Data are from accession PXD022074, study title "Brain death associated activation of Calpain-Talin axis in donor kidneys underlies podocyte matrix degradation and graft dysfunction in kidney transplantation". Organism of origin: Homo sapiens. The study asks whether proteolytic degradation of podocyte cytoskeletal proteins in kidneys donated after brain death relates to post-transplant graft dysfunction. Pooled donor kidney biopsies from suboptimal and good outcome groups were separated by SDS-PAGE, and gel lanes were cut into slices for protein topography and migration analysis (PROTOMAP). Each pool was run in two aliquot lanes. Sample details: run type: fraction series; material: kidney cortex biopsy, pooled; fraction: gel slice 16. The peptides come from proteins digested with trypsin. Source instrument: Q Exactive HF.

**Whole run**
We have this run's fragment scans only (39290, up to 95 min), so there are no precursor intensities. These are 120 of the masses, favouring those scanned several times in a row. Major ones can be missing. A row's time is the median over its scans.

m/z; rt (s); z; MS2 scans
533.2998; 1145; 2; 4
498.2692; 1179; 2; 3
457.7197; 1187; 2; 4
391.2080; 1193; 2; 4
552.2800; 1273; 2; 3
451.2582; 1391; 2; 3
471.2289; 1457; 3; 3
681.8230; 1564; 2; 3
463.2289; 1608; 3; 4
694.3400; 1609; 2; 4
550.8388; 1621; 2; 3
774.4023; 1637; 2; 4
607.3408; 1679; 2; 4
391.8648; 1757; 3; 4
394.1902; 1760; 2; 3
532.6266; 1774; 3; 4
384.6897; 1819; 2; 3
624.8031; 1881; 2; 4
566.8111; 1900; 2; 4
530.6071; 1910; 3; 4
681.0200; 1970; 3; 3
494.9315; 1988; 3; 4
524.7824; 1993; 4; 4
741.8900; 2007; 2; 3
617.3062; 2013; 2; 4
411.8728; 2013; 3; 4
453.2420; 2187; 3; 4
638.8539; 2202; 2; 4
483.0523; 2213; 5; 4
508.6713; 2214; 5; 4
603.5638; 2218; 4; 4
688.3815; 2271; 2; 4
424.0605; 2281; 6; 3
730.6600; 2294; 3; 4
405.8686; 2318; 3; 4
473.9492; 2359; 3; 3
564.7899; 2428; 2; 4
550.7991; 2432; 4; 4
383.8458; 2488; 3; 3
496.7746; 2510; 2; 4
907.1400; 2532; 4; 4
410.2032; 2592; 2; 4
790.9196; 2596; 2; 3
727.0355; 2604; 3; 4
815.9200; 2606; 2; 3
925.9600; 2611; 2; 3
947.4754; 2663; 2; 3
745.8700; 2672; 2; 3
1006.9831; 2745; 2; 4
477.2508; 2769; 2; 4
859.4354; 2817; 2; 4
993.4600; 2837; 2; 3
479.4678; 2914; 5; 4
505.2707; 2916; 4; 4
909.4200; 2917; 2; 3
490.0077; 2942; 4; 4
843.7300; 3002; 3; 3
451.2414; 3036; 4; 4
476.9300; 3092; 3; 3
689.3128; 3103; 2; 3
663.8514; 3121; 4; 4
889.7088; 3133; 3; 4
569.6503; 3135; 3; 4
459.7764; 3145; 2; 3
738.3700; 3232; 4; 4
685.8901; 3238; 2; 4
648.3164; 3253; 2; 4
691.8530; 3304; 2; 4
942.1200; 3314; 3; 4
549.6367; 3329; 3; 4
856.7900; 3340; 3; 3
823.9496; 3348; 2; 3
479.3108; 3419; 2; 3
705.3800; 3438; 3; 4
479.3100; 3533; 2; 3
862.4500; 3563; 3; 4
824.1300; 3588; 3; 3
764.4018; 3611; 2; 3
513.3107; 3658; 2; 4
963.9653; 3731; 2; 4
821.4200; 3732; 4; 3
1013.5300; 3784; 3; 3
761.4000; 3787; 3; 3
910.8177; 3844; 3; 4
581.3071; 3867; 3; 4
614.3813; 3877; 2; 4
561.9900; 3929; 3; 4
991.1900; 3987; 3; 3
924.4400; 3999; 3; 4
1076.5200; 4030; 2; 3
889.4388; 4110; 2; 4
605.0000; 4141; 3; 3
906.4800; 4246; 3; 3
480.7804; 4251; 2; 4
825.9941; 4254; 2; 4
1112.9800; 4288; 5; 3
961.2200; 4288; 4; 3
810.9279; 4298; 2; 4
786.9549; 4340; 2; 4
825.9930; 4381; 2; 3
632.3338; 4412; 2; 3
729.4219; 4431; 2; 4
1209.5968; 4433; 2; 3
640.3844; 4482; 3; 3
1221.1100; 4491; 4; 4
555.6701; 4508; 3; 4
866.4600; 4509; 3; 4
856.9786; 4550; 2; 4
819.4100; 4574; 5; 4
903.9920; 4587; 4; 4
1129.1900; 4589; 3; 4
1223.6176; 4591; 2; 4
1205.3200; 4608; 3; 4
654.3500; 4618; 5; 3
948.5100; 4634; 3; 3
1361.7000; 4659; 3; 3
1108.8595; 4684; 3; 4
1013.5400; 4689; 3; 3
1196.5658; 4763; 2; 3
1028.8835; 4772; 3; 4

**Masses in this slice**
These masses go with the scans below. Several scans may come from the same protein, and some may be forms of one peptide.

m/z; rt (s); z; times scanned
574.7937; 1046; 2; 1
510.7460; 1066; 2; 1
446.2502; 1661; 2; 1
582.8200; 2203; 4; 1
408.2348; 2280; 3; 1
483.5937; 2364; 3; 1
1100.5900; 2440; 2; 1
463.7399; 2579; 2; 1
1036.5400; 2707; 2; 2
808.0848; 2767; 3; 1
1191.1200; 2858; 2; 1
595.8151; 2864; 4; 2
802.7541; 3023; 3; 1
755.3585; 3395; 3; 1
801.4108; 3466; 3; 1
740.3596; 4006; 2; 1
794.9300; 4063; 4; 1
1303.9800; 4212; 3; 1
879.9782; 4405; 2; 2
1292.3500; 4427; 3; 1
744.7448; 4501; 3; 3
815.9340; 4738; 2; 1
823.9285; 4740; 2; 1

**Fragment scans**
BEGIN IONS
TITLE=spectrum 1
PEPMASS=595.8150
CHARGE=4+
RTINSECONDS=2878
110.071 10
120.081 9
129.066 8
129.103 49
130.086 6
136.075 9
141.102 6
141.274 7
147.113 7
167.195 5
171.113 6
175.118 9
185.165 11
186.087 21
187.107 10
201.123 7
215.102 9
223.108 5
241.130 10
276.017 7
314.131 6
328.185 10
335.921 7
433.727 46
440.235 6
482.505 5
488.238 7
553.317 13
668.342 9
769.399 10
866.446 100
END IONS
Fragment ions: 110.071 [immonium H] | 129.066 [b2] | 171.113 [int AV] | 175.118 [y1] | 186.087 [b3] | 187.107 [int DV-28] | 215.102 [int DV] | 328.185 [int VLD] | 433.727 [y7(2+)] | 440.235 [y3] | 553.317 [y4] | 668.342 [y5] | 769.399 [y6] | 866.446 [y7]
Rank 1: AGGMATTGKEAVLDVIPTDIHQR, probability 0.90

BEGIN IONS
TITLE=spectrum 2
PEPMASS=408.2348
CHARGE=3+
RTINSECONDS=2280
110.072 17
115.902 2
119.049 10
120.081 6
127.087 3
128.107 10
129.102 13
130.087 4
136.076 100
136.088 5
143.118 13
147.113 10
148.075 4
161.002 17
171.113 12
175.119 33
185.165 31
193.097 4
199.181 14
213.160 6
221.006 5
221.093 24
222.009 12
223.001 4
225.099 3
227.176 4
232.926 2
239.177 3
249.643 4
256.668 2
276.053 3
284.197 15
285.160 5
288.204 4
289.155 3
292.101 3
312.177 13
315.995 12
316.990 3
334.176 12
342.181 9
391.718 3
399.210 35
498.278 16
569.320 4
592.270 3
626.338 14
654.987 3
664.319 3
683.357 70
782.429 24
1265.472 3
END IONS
Fragment ions: 110.072 [immonium H] | 129.102 [y1-18] | 130.087 [y1-17] | 147.113 [y1] | 199.181 [a2] | 227.176 [b2] | 342.181 [y5(2+)] | 391.718 [y6(2+)] | 683.357 [y5] | 782.429 [y6]
Rank 1: LLDVVHNERK, probability 0.70

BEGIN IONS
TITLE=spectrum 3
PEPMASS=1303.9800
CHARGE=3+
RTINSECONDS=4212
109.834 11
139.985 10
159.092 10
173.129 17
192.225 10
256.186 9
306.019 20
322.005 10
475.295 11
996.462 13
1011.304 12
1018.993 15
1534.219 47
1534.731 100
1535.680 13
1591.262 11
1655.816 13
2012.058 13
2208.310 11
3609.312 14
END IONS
Fragment ions: 159.092 [immonium W] | 1591.262 [b30(2+)] | 1655.816 [b31(2+)]
Rank 1: ILGQEGDASYLASEISTWDGVIVTPSEKAYEKPPEK picked at isotope +2, probability 0.25 / ILGQ[Deamidated]EGDASYLASEISTWDGVIVTPSEKAYEKPPEK picked at isotope +1, probability 0.10
The extra dalton could be deamidation or an isotope peak.

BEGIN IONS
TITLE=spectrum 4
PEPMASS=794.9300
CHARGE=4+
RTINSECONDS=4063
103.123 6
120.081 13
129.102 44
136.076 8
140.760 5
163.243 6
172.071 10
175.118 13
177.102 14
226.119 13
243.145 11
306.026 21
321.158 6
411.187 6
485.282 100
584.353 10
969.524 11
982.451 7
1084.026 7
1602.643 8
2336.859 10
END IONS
Fragment ions: 120.081 [immonium F] | 136.076 [immonium Y] | 175.118 [y1] | 243.145 [b4(2+)] | 485.282 [b4] | 584.353 [b5]
Rank 1: TRNIVTGLGIGALVLAIYGYTFYSISQER picked at isotope +1, probability 0.40 / TRNIVTGLGIGALVLAIYGYTFYSISQ[Deamidated]ER, probability 0.15
The extra dalton could be deamidation or an isotope peak.

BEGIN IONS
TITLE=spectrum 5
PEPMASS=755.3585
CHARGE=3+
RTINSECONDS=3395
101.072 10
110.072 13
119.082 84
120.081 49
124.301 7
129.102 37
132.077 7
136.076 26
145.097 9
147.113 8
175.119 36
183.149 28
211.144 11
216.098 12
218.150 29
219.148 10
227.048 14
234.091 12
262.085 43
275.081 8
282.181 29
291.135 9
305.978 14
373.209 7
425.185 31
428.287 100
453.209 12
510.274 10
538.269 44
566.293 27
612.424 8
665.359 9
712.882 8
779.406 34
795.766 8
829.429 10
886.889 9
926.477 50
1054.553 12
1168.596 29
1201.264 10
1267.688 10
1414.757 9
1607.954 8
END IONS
Fragment ions: 101.072 [immonium Q] | 120.081 [immonium F] | 136.076 [immonium Y] | 175.119 [y1] | 234.091 [a2] | 262.085 [b2] | 453.209 [y3] | 566.293 [y4] | 665.359 [y5] | 779.406 [y6] | 926.477 [y7] | 1054.553 [y8] | 1168.596 [y9] | 1267.688 [y10] | 1414.757 [y11]
Rank 1: TC[Carbamidomethyl]NTMNQFVNKFNVLYDR, probability 0.99

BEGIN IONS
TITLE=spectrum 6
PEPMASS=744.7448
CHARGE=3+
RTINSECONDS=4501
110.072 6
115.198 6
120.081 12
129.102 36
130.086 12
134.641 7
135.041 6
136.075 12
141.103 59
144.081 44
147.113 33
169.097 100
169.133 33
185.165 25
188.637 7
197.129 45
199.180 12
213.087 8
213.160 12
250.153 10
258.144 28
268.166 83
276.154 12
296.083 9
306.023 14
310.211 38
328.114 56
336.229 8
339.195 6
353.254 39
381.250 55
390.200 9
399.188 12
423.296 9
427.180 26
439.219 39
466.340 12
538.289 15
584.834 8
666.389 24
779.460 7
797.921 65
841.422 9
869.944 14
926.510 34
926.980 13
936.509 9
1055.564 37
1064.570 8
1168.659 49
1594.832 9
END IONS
Fragment ions: 120.081 [immonium F] | 129.102 [y1-18] | 130.086 [y1-17] | 136.075 [immonium Y] | 141.103 [a2] | 147.113 [y1] | 169.097 [b2] | 169.133 [int PV-28] | 185.165 [int VI-28] | 197.129 [int PV] | 213.087 [int PD] | 213.160 [int VI] | 250.153 [b3-18] | 258.144 [y2-18] | 268.166 [b3] | 276.154 [y2] | 310.211 [int PVI] | 328.114 [int PDD] | 353.254 [a4] | 381.250 [b4] | 390.200 [int LEF] | 423.296 [int PVIL] | 427.180 [int PDDV] | 439.219 [y3] | 538.289 [y4] | 584.834 [y9(2+)] | 666.389 [y5] | 779.460 [y6] | 797.921 [y13(2+)] | 869.944 [y15(2+)] | 1055.564 [y8] | 1064.570 [b11] | 1168.659 [y9] | 1594.832 [y13]
Rank 1: APVILGSPDDVLEFLKVYEK, probability 0.99

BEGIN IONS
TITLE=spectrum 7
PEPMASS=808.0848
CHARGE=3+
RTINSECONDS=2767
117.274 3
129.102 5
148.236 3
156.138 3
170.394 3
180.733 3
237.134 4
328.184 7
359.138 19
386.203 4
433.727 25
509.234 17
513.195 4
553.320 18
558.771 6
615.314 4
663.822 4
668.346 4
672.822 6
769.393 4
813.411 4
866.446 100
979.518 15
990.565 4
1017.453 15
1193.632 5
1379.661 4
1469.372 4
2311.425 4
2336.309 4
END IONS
Fragment ions: 328.184 [int VLD] | 359.138 [b4] | 386.203 [int GKEA] | 433.727 [y7(2+)] | 509.234 [b11(2+)] | 553.320 [y4] | 558.771 [b12(2+)] | 615.314 [b13(2+)] | 663.822 [b14-18(2+)] | 668.346 [y5] | 672.822 [b14(2+)] | 769.393 [y6] | 866.446 [y7] | 979.518 [y8] | 1017.453 [b11] | 1193.632 [y10]
Rank 1: [Acetyl]-AGGMATTGKEAVLDVIPTDIHQR, probability 0.35

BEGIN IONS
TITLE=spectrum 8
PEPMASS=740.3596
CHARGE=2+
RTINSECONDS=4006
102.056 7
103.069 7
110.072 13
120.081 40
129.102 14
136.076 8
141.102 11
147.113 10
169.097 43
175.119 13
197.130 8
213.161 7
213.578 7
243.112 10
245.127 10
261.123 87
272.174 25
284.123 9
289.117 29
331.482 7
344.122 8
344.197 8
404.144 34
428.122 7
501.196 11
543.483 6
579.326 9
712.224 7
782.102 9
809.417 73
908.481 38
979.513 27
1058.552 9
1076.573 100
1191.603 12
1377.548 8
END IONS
Fragment ions: 102.056 [immonium E] | 120.081 [immonium F] | 136.076 [immonium Y] | 141.102 [int PA-28] | 169.097 [int PA] | 175.119 [y1] | 261.123 [a2] | 284.123 [int DPA] | 289.117 [b2] | 404.144 [b3] | 501.196 [b4] | 579.326 [y4] | 809.417 [y6] | 908.481 [y7] | 979.513 [y8] | 1058.552 [y9-18] | 1076.573 [y9] | 1191.603 [y10]
Rank 1: [Delta:H(2)C(2)]-DFDPAVTEYIQR, probability 0.80

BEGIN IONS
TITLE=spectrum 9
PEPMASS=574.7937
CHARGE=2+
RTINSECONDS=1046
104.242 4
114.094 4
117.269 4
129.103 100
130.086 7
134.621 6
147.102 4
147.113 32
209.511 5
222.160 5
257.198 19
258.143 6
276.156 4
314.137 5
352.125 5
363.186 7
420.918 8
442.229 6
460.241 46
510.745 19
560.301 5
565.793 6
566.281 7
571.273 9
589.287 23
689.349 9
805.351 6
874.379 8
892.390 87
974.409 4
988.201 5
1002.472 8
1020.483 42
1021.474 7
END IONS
Fragment ions: 129.103 [y1-18] | 130.086 [y1-17] | 147.113 [y1] | 257.198 [b2] | 258.143 [y2-18] | 276.156 [y2] | 314.137 [int EPS] | 363.186 [y3] | 442.229 [y4-18] | 460.241 [y4] | 510.745 [y9(2+)] | 560.301 [b5] | 565.793 [parent-18(2+)] | 566.281 [parent-17(2+)] | 571.273 [y5-18] | 589.287 [y5] | 689.349 [b6] | 805.351 [y7] | 874.379 [y8-18] | 892.390 [y8] | 1002.472 [b9] | 1020.483 [y9]
Rank 1: KKSTDEPSEK, probability 0.99

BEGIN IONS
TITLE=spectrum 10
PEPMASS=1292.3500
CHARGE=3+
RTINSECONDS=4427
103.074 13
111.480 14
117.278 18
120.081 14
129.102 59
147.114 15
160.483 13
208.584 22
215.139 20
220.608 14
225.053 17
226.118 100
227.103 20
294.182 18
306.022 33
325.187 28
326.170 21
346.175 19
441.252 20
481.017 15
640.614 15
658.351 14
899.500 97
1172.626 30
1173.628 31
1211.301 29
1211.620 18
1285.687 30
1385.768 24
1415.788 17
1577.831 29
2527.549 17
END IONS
Fragment ions: 120.081 [immonium F] | 129.102 [y1-18] | 147.114 [y1] | 215.139 [a2] | 294.182 [y2] | 325.187 [int PQV] | 326.170 [int VPE] | 346.175 [int PTF] | 441.252 [y3] | 899.500 [y7] | 1172.626 [y10] | 1173.628 [y20(2+)] | 1285.687 [parent-18(3+)] | 1577.831 [y13]
Rank 1: ELPQVSFVKLEAEGVPEVSEKYEISSVPTFLFFK picked at isotope +2, probability 0.55

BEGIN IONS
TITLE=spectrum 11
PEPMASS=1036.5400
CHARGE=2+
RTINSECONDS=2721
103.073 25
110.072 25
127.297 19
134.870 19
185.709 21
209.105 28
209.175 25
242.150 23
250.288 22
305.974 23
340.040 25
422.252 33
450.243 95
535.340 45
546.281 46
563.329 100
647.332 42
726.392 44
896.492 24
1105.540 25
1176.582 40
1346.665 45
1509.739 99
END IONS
Fragment ions: 110.072 [immonium H] | 242.150 [b3] | 450.243 [b5] | 546.281 [y5] | 563.329 [b6] | 647.332 [y6] | 726.392 [b7] | 896.492 [b9] | 1105.540 [y11] | 1176.582 [y12] | 1346.665 [y14] | 1509.739 [y15]
Rank 1: AGIAHLYGIAGSTNVTGDQVK, probability 0.90

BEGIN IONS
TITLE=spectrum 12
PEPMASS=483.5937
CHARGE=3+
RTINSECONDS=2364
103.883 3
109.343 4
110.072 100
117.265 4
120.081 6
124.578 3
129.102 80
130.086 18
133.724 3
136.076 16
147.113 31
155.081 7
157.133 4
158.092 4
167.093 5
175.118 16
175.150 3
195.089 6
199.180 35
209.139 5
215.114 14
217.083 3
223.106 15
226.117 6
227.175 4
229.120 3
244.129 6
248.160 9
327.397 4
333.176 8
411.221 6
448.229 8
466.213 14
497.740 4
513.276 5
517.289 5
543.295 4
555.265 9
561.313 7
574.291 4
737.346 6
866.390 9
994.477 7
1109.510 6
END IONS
Fragment ions: 129.102 [y1-18] | 130.086 [y1-17] | 136.076 [immonium Y] | 147.113 [y1] | 199.180 [a2] | 227.175 [b2] | 248.160 [y2] | 411.221 [y3] | 497.740 [y7(2+)] | 555.265 [y8(2+)] | 574.291 [y4] | 737.346 [y5] | 866.390 [y6] | 994.477 [y7] | 1109.510 [y8]
Rank 1: IIIDKEYYYTK, probability 0.99

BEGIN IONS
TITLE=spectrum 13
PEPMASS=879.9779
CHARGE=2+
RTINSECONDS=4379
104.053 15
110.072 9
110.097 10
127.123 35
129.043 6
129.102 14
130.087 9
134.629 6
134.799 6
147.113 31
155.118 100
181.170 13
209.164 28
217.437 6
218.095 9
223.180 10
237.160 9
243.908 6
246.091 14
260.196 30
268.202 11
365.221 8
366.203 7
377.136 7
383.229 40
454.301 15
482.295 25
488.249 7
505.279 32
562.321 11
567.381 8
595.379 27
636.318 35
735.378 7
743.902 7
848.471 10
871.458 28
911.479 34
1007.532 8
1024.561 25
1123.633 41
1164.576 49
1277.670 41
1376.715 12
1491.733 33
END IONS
Fragment ions: 104.053 [immonium M] | 127.123 [a1] | 129.102 [y1-18] | 130.087 [y1-17] | 147.113 [y1] | 155.118 [b1] | 218.095 [int MN-28] | 246.091 [int MN] | 260.196 [y2] | 268.202 [b2] | 365.221 [b3-18] | 366.203 [b3-17] | 383.229 [b3] | 454.301 [a4] | 482.295 [b4] | 488.249 [y4-17] | 505.279 [y4] | 562.321 [b10(2+)] | 567.381 [a5] | 595.379 [b5] | 636.318 [y5] | 735.378 [y6] | 848.471 [y7] | 871.458 [parent-17(2+)] | 911.479 [b8] | 1007.532 [b9-17] | 1024.561 [b9] | 1123.633 [b10] | 1164.576 [y10] | 1277.670 [y11] | 1376.715 [y12] | 1491.733 [y13]
Rank 1: [Delta:H(2)C(2)]-KLDVLSNDLVMNMLK, probability 0.90

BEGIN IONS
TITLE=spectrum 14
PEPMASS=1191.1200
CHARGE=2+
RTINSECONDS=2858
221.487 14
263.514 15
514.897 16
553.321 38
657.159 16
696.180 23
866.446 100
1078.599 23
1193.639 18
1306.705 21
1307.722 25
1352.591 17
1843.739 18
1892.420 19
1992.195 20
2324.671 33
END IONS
Fragment ions: 553.321 [y4] | 866.446 [y7] | 1078.599 [y9] | 1193.639 [y10] | 1306.705 [y11]
Rank 1: AGGMATTGKEAVLDVIPTDIHQR picked at isotope +1, probability 0.60

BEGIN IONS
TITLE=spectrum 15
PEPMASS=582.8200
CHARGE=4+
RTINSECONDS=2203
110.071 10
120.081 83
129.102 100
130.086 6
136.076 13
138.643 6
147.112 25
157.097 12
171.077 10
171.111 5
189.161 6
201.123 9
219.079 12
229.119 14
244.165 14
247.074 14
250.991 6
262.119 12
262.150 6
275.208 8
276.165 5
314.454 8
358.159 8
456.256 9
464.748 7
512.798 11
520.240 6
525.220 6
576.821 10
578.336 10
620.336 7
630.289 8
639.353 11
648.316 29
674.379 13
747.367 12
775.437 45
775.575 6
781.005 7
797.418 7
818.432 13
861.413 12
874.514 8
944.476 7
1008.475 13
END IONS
Fragment ions: 110.071 [immonium H] | 120.081 [b3-18(2+)] | 129.102 [y1-18] | 130.086 [y1-17] | 136.076 [immonium Y] | 147.112 [y1] | 275.208 [y2] | 456.256 [b9(2+)] | 512.798 [b10(2+)] | 576.821 [b12(2+)] | 578.336 [b6] | 620.336 [b13(2+)] | 674.379 [y6] | 775.437 [y7] | 874.514 [y8]
Rank 1: KAGIAHLYGIAGSTNVTGDQVKK, probability 0.90

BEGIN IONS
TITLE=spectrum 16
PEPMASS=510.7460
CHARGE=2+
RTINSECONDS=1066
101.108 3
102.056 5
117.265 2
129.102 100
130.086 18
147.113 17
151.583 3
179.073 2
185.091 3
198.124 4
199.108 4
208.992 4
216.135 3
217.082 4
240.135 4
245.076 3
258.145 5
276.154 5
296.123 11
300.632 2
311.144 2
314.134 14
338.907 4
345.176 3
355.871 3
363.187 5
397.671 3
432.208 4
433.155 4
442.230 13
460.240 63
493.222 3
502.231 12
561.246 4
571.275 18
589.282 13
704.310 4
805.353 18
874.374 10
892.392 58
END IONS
Against scan 9, this peptide measures about 128.10 Da lighter. Recurring here: scan 9's y1, y2, y3, y4, y5, y7 and y8. Shifted by that mass: scan 9's b5 to 432.208 (b4 here), b6 to 561.246 (b5 here), b9 to 874.374 (b8 here).
Fragment ions: 101.108 [a1] | 102.056 [immonium E] | 129.102 [y1-18] | 130.086 [y1-17] | 147.113 [y1] | 185.091 [int PS] | 198.124 [b2-18] | 199.108 [b2-17] | 216.135 [b2] | 217.082 [int TD] | 245.076 [int DE] | 258.145 [y2-18] | 276.154 [y2] | 296.123 [int EPS-18] | 314.134 [int EPS] | 345.176 [y3-18] | 363.187 [y3] | 432.208 [b4] | 433.155 [int STDE] | 442.230 [y4-18] | 460.240 [y4] | 502.231 [parent-17(2+)] | 561.246 [b5] | 571.275 [y5-18] | 589.282 [y5] | 704.310 [y6] | 805.353 [y7] | 874.374 [b8] | 892.392 [y8]
Rank 1: KSTDEPSEK, probability 0.99

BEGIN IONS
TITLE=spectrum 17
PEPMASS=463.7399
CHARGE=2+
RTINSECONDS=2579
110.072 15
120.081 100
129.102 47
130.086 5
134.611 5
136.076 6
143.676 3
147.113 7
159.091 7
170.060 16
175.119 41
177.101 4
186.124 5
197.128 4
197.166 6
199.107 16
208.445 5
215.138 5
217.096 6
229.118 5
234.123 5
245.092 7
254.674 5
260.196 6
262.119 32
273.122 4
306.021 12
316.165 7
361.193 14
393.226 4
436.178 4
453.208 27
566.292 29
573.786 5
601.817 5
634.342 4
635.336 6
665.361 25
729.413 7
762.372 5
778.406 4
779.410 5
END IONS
Against scan 5, the neutral mass is about 1337.59 Da lighter. Recurring here: scan 5's y1, y3, y4, y5 and y6.
Fragment ions: 120.081 [immonium F] | 136.076 [immonium Y] | 175.119 [y1] | 234.123 [a2] | 245.092 [b2-17] | 262.119 [b2] | 273.122 [y2-17] | 436.178 [y3-17] | 453.208 [y3] | 566.292 [y4] | 665.361 [y5] | 762.372 [y6-17] | 779.410 [y6]
Rank 1: FNVLYDR, probability 0.99

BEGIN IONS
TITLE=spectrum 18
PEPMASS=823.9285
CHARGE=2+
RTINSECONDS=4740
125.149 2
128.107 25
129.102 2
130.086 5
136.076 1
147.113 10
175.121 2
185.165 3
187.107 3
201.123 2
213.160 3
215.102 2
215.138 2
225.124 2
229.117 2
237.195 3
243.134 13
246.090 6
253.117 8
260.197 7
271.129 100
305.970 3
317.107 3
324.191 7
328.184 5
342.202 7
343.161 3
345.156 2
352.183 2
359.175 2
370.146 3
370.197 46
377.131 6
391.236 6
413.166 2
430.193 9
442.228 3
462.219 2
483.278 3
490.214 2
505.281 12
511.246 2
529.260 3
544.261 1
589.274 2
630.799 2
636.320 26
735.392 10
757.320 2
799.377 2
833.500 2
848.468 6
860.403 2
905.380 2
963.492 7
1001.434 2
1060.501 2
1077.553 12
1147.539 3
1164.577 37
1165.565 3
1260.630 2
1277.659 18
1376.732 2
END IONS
Compared with scan 13, the neutral mass is about 112.10 Da lighter. The peaks in common include scan 13's y2, y4, y5, y6, y7, y10, y11 and y12. Shifted by that mass: scan 13's b3 to 271.129 (b2 here), b4 to 370.197 (b3 here), b5 to 483.278 (b4 here), b8 to 799.377 (b7 here).
Fragment ions: 128.107 [a1] | 129.102 [y1-18] | 130.086 [y1-17] | 147.113 [y1] | 185.165 [int VL-28] | 187.107 [int DV-28] | 201.123 [int LS] | 213.160 [int VL] | 215.102 [int DV] | 229.117 [int DL] | 243.134 [a2] | 246.090 [int MN] | 253.117 [b2-18] | 260.197 [y2] | 271.129 [b2] | 317.107 [int SND] | 328.184 [int DVL] | 342.202 [a3] | 343.161 [int NDL] | 345.156 [int VMN] | 352.183 [b3-18] | 359.175 [int NML] | 370.197 [b3] | 377.131 [int MNM] | 391.236 [y3] | 430.193 [int LSND] | 442.228 [int NDLV] | 483.278 [b4] | 490.214 [int MNML] | 505.281 [y4] | 636.320 [y5] | 735.392 [y6] | 799.377 [b7] | 848.468 [y7] | 963.492 [y8] | 1060.501 [y9-17] | 1077.553 [y9] | 1147.539 [y10-17] | 1164.577 [y10] | 1260.630 [y11-17] | 1277.659 [y11] | 1376.732 [y12]
Rank 1: [Acetyl]-LDVLSNDLVMNMLK, probability 0.85

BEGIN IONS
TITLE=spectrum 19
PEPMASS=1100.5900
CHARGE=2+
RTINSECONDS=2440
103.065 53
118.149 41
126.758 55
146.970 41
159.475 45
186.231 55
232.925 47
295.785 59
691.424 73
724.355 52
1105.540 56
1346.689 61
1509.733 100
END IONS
Compared with scan 11, this peptide measures about 128.10 Da heavier. Shared peaks include that scan's y11, y14 and y15. Moved by the same mass: scan 11's b6 to 691.424 (b7 here).
Fragment ions: 691.424 [b7] | 1105.540 [y11] | 1346.689 [y14] | 1509.733 [y15]
Rank 1: KAGIAHLYGIAGSTNVTGDQVK, probability 0.60

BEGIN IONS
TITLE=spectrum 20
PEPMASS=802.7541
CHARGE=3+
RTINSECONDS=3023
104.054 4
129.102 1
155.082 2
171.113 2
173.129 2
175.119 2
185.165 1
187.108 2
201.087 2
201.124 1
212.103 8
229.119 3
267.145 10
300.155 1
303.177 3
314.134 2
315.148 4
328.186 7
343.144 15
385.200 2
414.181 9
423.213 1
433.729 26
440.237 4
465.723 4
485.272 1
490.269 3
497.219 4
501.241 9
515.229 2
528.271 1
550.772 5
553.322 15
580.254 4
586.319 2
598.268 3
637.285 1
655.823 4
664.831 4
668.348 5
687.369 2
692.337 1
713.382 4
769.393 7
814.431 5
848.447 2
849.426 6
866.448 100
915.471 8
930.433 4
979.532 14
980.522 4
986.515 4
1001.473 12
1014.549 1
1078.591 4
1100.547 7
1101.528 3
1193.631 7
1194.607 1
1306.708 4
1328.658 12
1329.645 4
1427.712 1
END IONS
Compared with scan 1, this peptide measures about 26.01 Da heavier. The peaks in common include that scan's y1, y3, y4, y5, y6, y7 and y7(2+). Moved by the same mass: scan 1's b3 to 212.103.
Fragment ions: 104.054 [immonium M] | 155.082 [b2] | 171.113 [int AV] | 175.119 [y1] | 201.087 [int EA] | 201.124 [int LD-28] | 212.103 [b3] | 229.119 [int LD] | 300.155 [int EAV] | 303.177 [y2] | 314.134 [int PTD] | 315.148 [a4] | 328.186 [int VLD] | 343.144 [b4] | 385.200 [y6(2+)] | 414.181 [b5] | 423.213 [y3-17] | 433.729 [y7(2+)] | 440.237 [y3] | 465.723 [b10(2+)] | 490.269 [y8(2+)] | 497.219 [b6-18] | 501.241 [b11(2+)] | 515.229 [b6] | 550.772 [b12(2+)] | 553.322 [y4] | 598.268 [b7-18] | 655.823 [b14-18(2+)] | 664.831 [b14(2+)] | 668.348 [y5] | 692.337 [int PTDIHQ] | 769.393 [y6] | 848.447 [y7-18] | 849.426 [y7-17] | 866.448 [y7] | 930.433 [b10] | 979.532 [y8] | 1001.473 [b11] | 1078.591 [y9] | 1100.547 [b12] | 1193.631 [y10] | 1306.708 [y11] | 1328.658 [b14] | 1427.712 [b15]
Rank 1: [Delta:H(2)C(2)]-AGGMATTGKEAVLDVIPTDIHQR, probability 0.85

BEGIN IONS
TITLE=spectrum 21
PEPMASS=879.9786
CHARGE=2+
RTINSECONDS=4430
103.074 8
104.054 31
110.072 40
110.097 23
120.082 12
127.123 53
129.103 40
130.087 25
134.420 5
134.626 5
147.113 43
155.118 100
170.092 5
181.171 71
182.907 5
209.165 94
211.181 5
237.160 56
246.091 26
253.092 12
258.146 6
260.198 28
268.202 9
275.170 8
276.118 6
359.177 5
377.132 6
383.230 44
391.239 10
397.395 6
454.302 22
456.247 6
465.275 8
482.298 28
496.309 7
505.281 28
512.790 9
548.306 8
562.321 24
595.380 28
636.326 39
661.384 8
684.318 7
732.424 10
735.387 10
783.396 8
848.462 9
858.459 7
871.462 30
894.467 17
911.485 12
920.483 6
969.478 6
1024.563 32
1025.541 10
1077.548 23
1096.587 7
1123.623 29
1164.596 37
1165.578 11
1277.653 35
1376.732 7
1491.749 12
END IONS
The same precursor as scan 13. The peaks in common include that scan's y4, y5, y6, y7, y10, y11, y12 and y13.
Fragment ions: 104.054 [immonium M] | 127.123 [a1] | 129.103 [y1-18] | 130.087 [y1-17] | 147.113 [y1] | 155.118 [b1] | 246.091 [int MN] | 260.198 [y2] | 268.202 [b2] | 359.177 [int NML] | 377.132 [int MNM] | 383.230 [b3] | 391.239 [y3] | 454.302 [a4] | 456.247 [b8(2+)] | 465.275 [b4-17] | 482.298 [b4] | 505.281 [y4] | 512.790 [b9(2+)] | 562.321 [b10(2+)] | 595.380 [b5] | 636.326 [y5] | 735.387 [y6] | 848.462 [y7] | 871.462 [parent-17(2+)] | 894.467 [b8-17] | 911.485 [b8] | 1024.563 [b9] | 1077.548 [y9] | 1123.623 [b10] | 1164.596 [y10] | 1277.653 [y11] | 1376.732 [y12] | 1491.749 [y13]
Rank 1: [Delta:H(2)C(2)]-KLDVLSNDLVMNMLK, probability 0.90

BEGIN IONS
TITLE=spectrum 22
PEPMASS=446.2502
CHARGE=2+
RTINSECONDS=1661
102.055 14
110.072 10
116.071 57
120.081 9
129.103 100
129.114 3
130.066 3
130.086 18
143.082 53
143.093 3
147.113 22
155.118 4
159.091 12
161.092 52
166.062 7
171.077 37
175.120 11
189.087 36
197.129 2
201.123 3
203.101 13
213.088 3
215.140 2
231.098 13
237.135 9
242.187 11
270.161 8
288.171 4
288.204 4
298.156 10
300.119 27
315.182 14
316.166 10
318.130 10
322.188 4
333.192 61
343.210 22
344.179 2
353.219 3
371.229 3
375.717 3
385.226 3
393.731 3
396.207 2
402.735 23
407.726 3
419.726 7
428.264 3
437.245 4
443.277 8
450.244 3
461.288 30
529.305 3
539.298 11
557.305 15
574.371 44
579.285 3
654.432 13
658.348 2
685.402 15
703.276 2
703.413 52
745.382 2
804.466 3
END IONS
Fragment ions: 102.055 [immonium E] | 129.103 [y1-18] | 130.086 [y1-17] | 147.113 [y1] | 159.091 [immonium W] | 161.092 [a2] | 171.077 [b2-18] | 189.087 [b2] | 203.101 [int TE-28] | 213.088 [int TE-18] | 231.098 [int TE] | 242.187 [int IK] | 300.119 [b3-18] | 315.182 [y2-18] | 316.166 [y2-17] | 318.130 [b3] | 333.192 [y2] | 344.179 [int TEI] | 353.219 [int EIK-18] | 371.229 [int EIK] | 393.731 [y6-18(2+)] | 402.735 [y6(2+)] | 428.264 [int IKW] | 437.245 [parent-18(2+)] | 443.277 [y3-18] | 461.288 [y3] | 557.305 [int EIKW] | 574.371 [y4] | 685.402 [y5-18] | 703.413 [y5] | 745.382 [b6] | 804.466 [y6]
Rank 1: STEIKWK, probability 0.99

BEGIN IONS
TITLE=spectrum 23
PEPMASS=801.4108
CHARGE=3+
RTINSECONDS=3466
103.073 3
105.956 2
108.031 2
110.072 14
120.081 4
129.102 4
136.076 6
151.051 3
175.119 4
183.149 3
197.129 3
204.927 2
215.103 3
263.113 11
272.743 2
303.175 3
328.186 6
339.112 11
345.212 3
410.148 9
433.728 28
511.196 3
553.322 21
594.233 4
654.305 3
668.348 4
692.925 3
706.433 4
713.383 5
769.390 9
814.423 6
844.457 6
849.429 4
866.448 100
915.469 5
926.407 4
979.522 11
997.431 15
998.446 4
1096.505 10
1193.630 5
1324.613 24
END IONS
Fragment ions: -
Rank 1: unassigned

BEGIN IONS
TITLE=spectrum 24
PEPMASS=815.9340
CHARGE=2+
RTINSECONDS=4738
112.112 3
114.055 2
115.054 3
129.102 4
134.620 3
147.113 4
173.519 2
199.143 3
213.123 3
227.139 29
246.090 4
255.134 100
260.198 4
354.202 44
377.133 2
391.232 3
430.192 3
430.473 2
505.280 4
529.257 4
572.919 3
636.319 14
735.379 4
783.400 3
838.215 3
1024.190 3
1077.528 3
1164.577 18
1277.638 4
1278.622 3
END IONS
Compared with scan 13, this peptide measures about 128.09 Da lighter. Recurring here: that scan's y1, y2, y4, y5, y6 and y10. Shifted by that mass: that scan's b3 to 255.134 (b2 here), b4 to 354.202 (b3 here), b8 to 783.400 (b7 here).
Fragment ions: 112.112 [a1] | 129.102 [y1-18] | 147.113 [y1] | 227.139 [a2] | 246.090 [int MN] | 255.134 [b2] | 260.198 [y2] | 354.202 [b3] | 377.133 [int MNM] | 391.232 [y3] | 430.192 [int LSND] | 505.280 [y4] | 636.319 [y5] | 735.379 [y6] | 783.400 [b7] | 1077.528 [y9] | 1164.577 [y10] | 1277.638 [y11]
Rank 1: [Delta:H(2)C(2)]-LDVLSNDLVMNMLK, probability 0.85

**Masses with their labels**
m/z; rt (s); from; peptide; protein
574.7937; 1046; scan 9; KKSTDEPSEK; FBP1
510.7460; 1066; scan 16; KSTDEPSEK; FBP1
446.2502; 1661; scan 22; STEIKWK; SET
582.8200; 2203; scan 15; KAGIAHLYGIAGSTNVTGDQVKK; FBP1
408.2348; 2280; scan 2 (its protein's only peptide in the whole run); LLDVVHNERK (uncertain); CDK3, if the peptide is right (rests on one peptide)
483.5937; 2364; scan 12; IIIDKEYYYTK; COPS6
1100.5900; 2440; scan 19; KAGIAHLYGIAGSTNVTGDQVK (uncertain); FBP1, if the peptide is right
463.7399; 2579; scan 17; FNVLYDR; COPS6
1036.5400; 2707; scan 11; AGIAHLYGIAGSTNVTGDQVK; FBP1
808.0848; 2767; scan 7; [Acetyl]-AGGMATTGKEAVLDVIPTDIHQR (only a guess); FBP1, if the peptide is right
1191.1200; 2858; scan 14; AGGMATTGKEAVLDVIPTDIHQR picked at isotope +1 (uncertain); FBP1, if the peptide is right
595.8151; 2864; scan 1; AGGMATTGKEAVLDVIPTDIHQR; FBP1
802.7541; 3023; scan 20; [Delta:H(2)C(2)]-AGGMATTGKEAVLDVIPTDIHQR; FBP1
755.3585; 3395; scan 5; TC[Carbamidomethyl]NTMNQFVNKFNVLYDR; COPS6
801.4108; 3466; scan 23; not assigned; -
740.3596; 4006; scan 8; [Delta:H(2)C(2)]-DFDPAVTEYIQR (uncertain); FBP1, if the peptide is right
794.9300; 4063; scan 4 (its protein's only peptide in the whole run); TRNIVTGLGIGALVLAIYGYTFYSISQER picked at isotope +1 (only a guess); COA3, if the peptide is right (rests on one peptide)
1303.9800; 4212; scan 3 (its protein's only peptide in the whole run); ILGQEGDASYLASEISTWDGVIVTPSEKAYEKPPEK picked at isotope +2 (only a guess); ILF2, if the peptide is right (rests on one peptide)
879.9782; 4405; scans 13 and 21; [Delta:H(2)C(2)]-KLDVLSNDLVMNMLK; FBP1
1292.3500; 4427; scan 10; ELPQVSFVKLEAEGVPEVSEKYEISSVPTFLFFK picked at isotope +2 (uncertain); GLRX3, if the peptide is right
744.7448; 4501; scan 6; APVILGSPDDVLEFLKVYEK; FBP1
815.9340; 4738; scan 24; [Delta:H(2)C(2)]-LDVLSNDLVMNMLK; FBP1
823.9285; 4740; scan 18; [Acetyl]-LDVLSNDLVMNMLK; FBP1

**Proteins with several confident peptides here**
- Scans 1, 6, 9, 11, 13, 15, 16, 18, 20, 21 and 24: 8 peptides of Fructose-1,6-bisphosphatase 1 (FBP1, P09467). These scans cover residues 51-87, 142-151 and 292-334 of its 338 residues. Scans 7, 8, 14 and 19 may belong here too.
- Scans 5, 12 and 17: 3 peptides of COP9 signalosome complex subunit 6 (COPS6, Q7L5N1). These scans cover residues 98-108 and 298-315 of its 327 residues.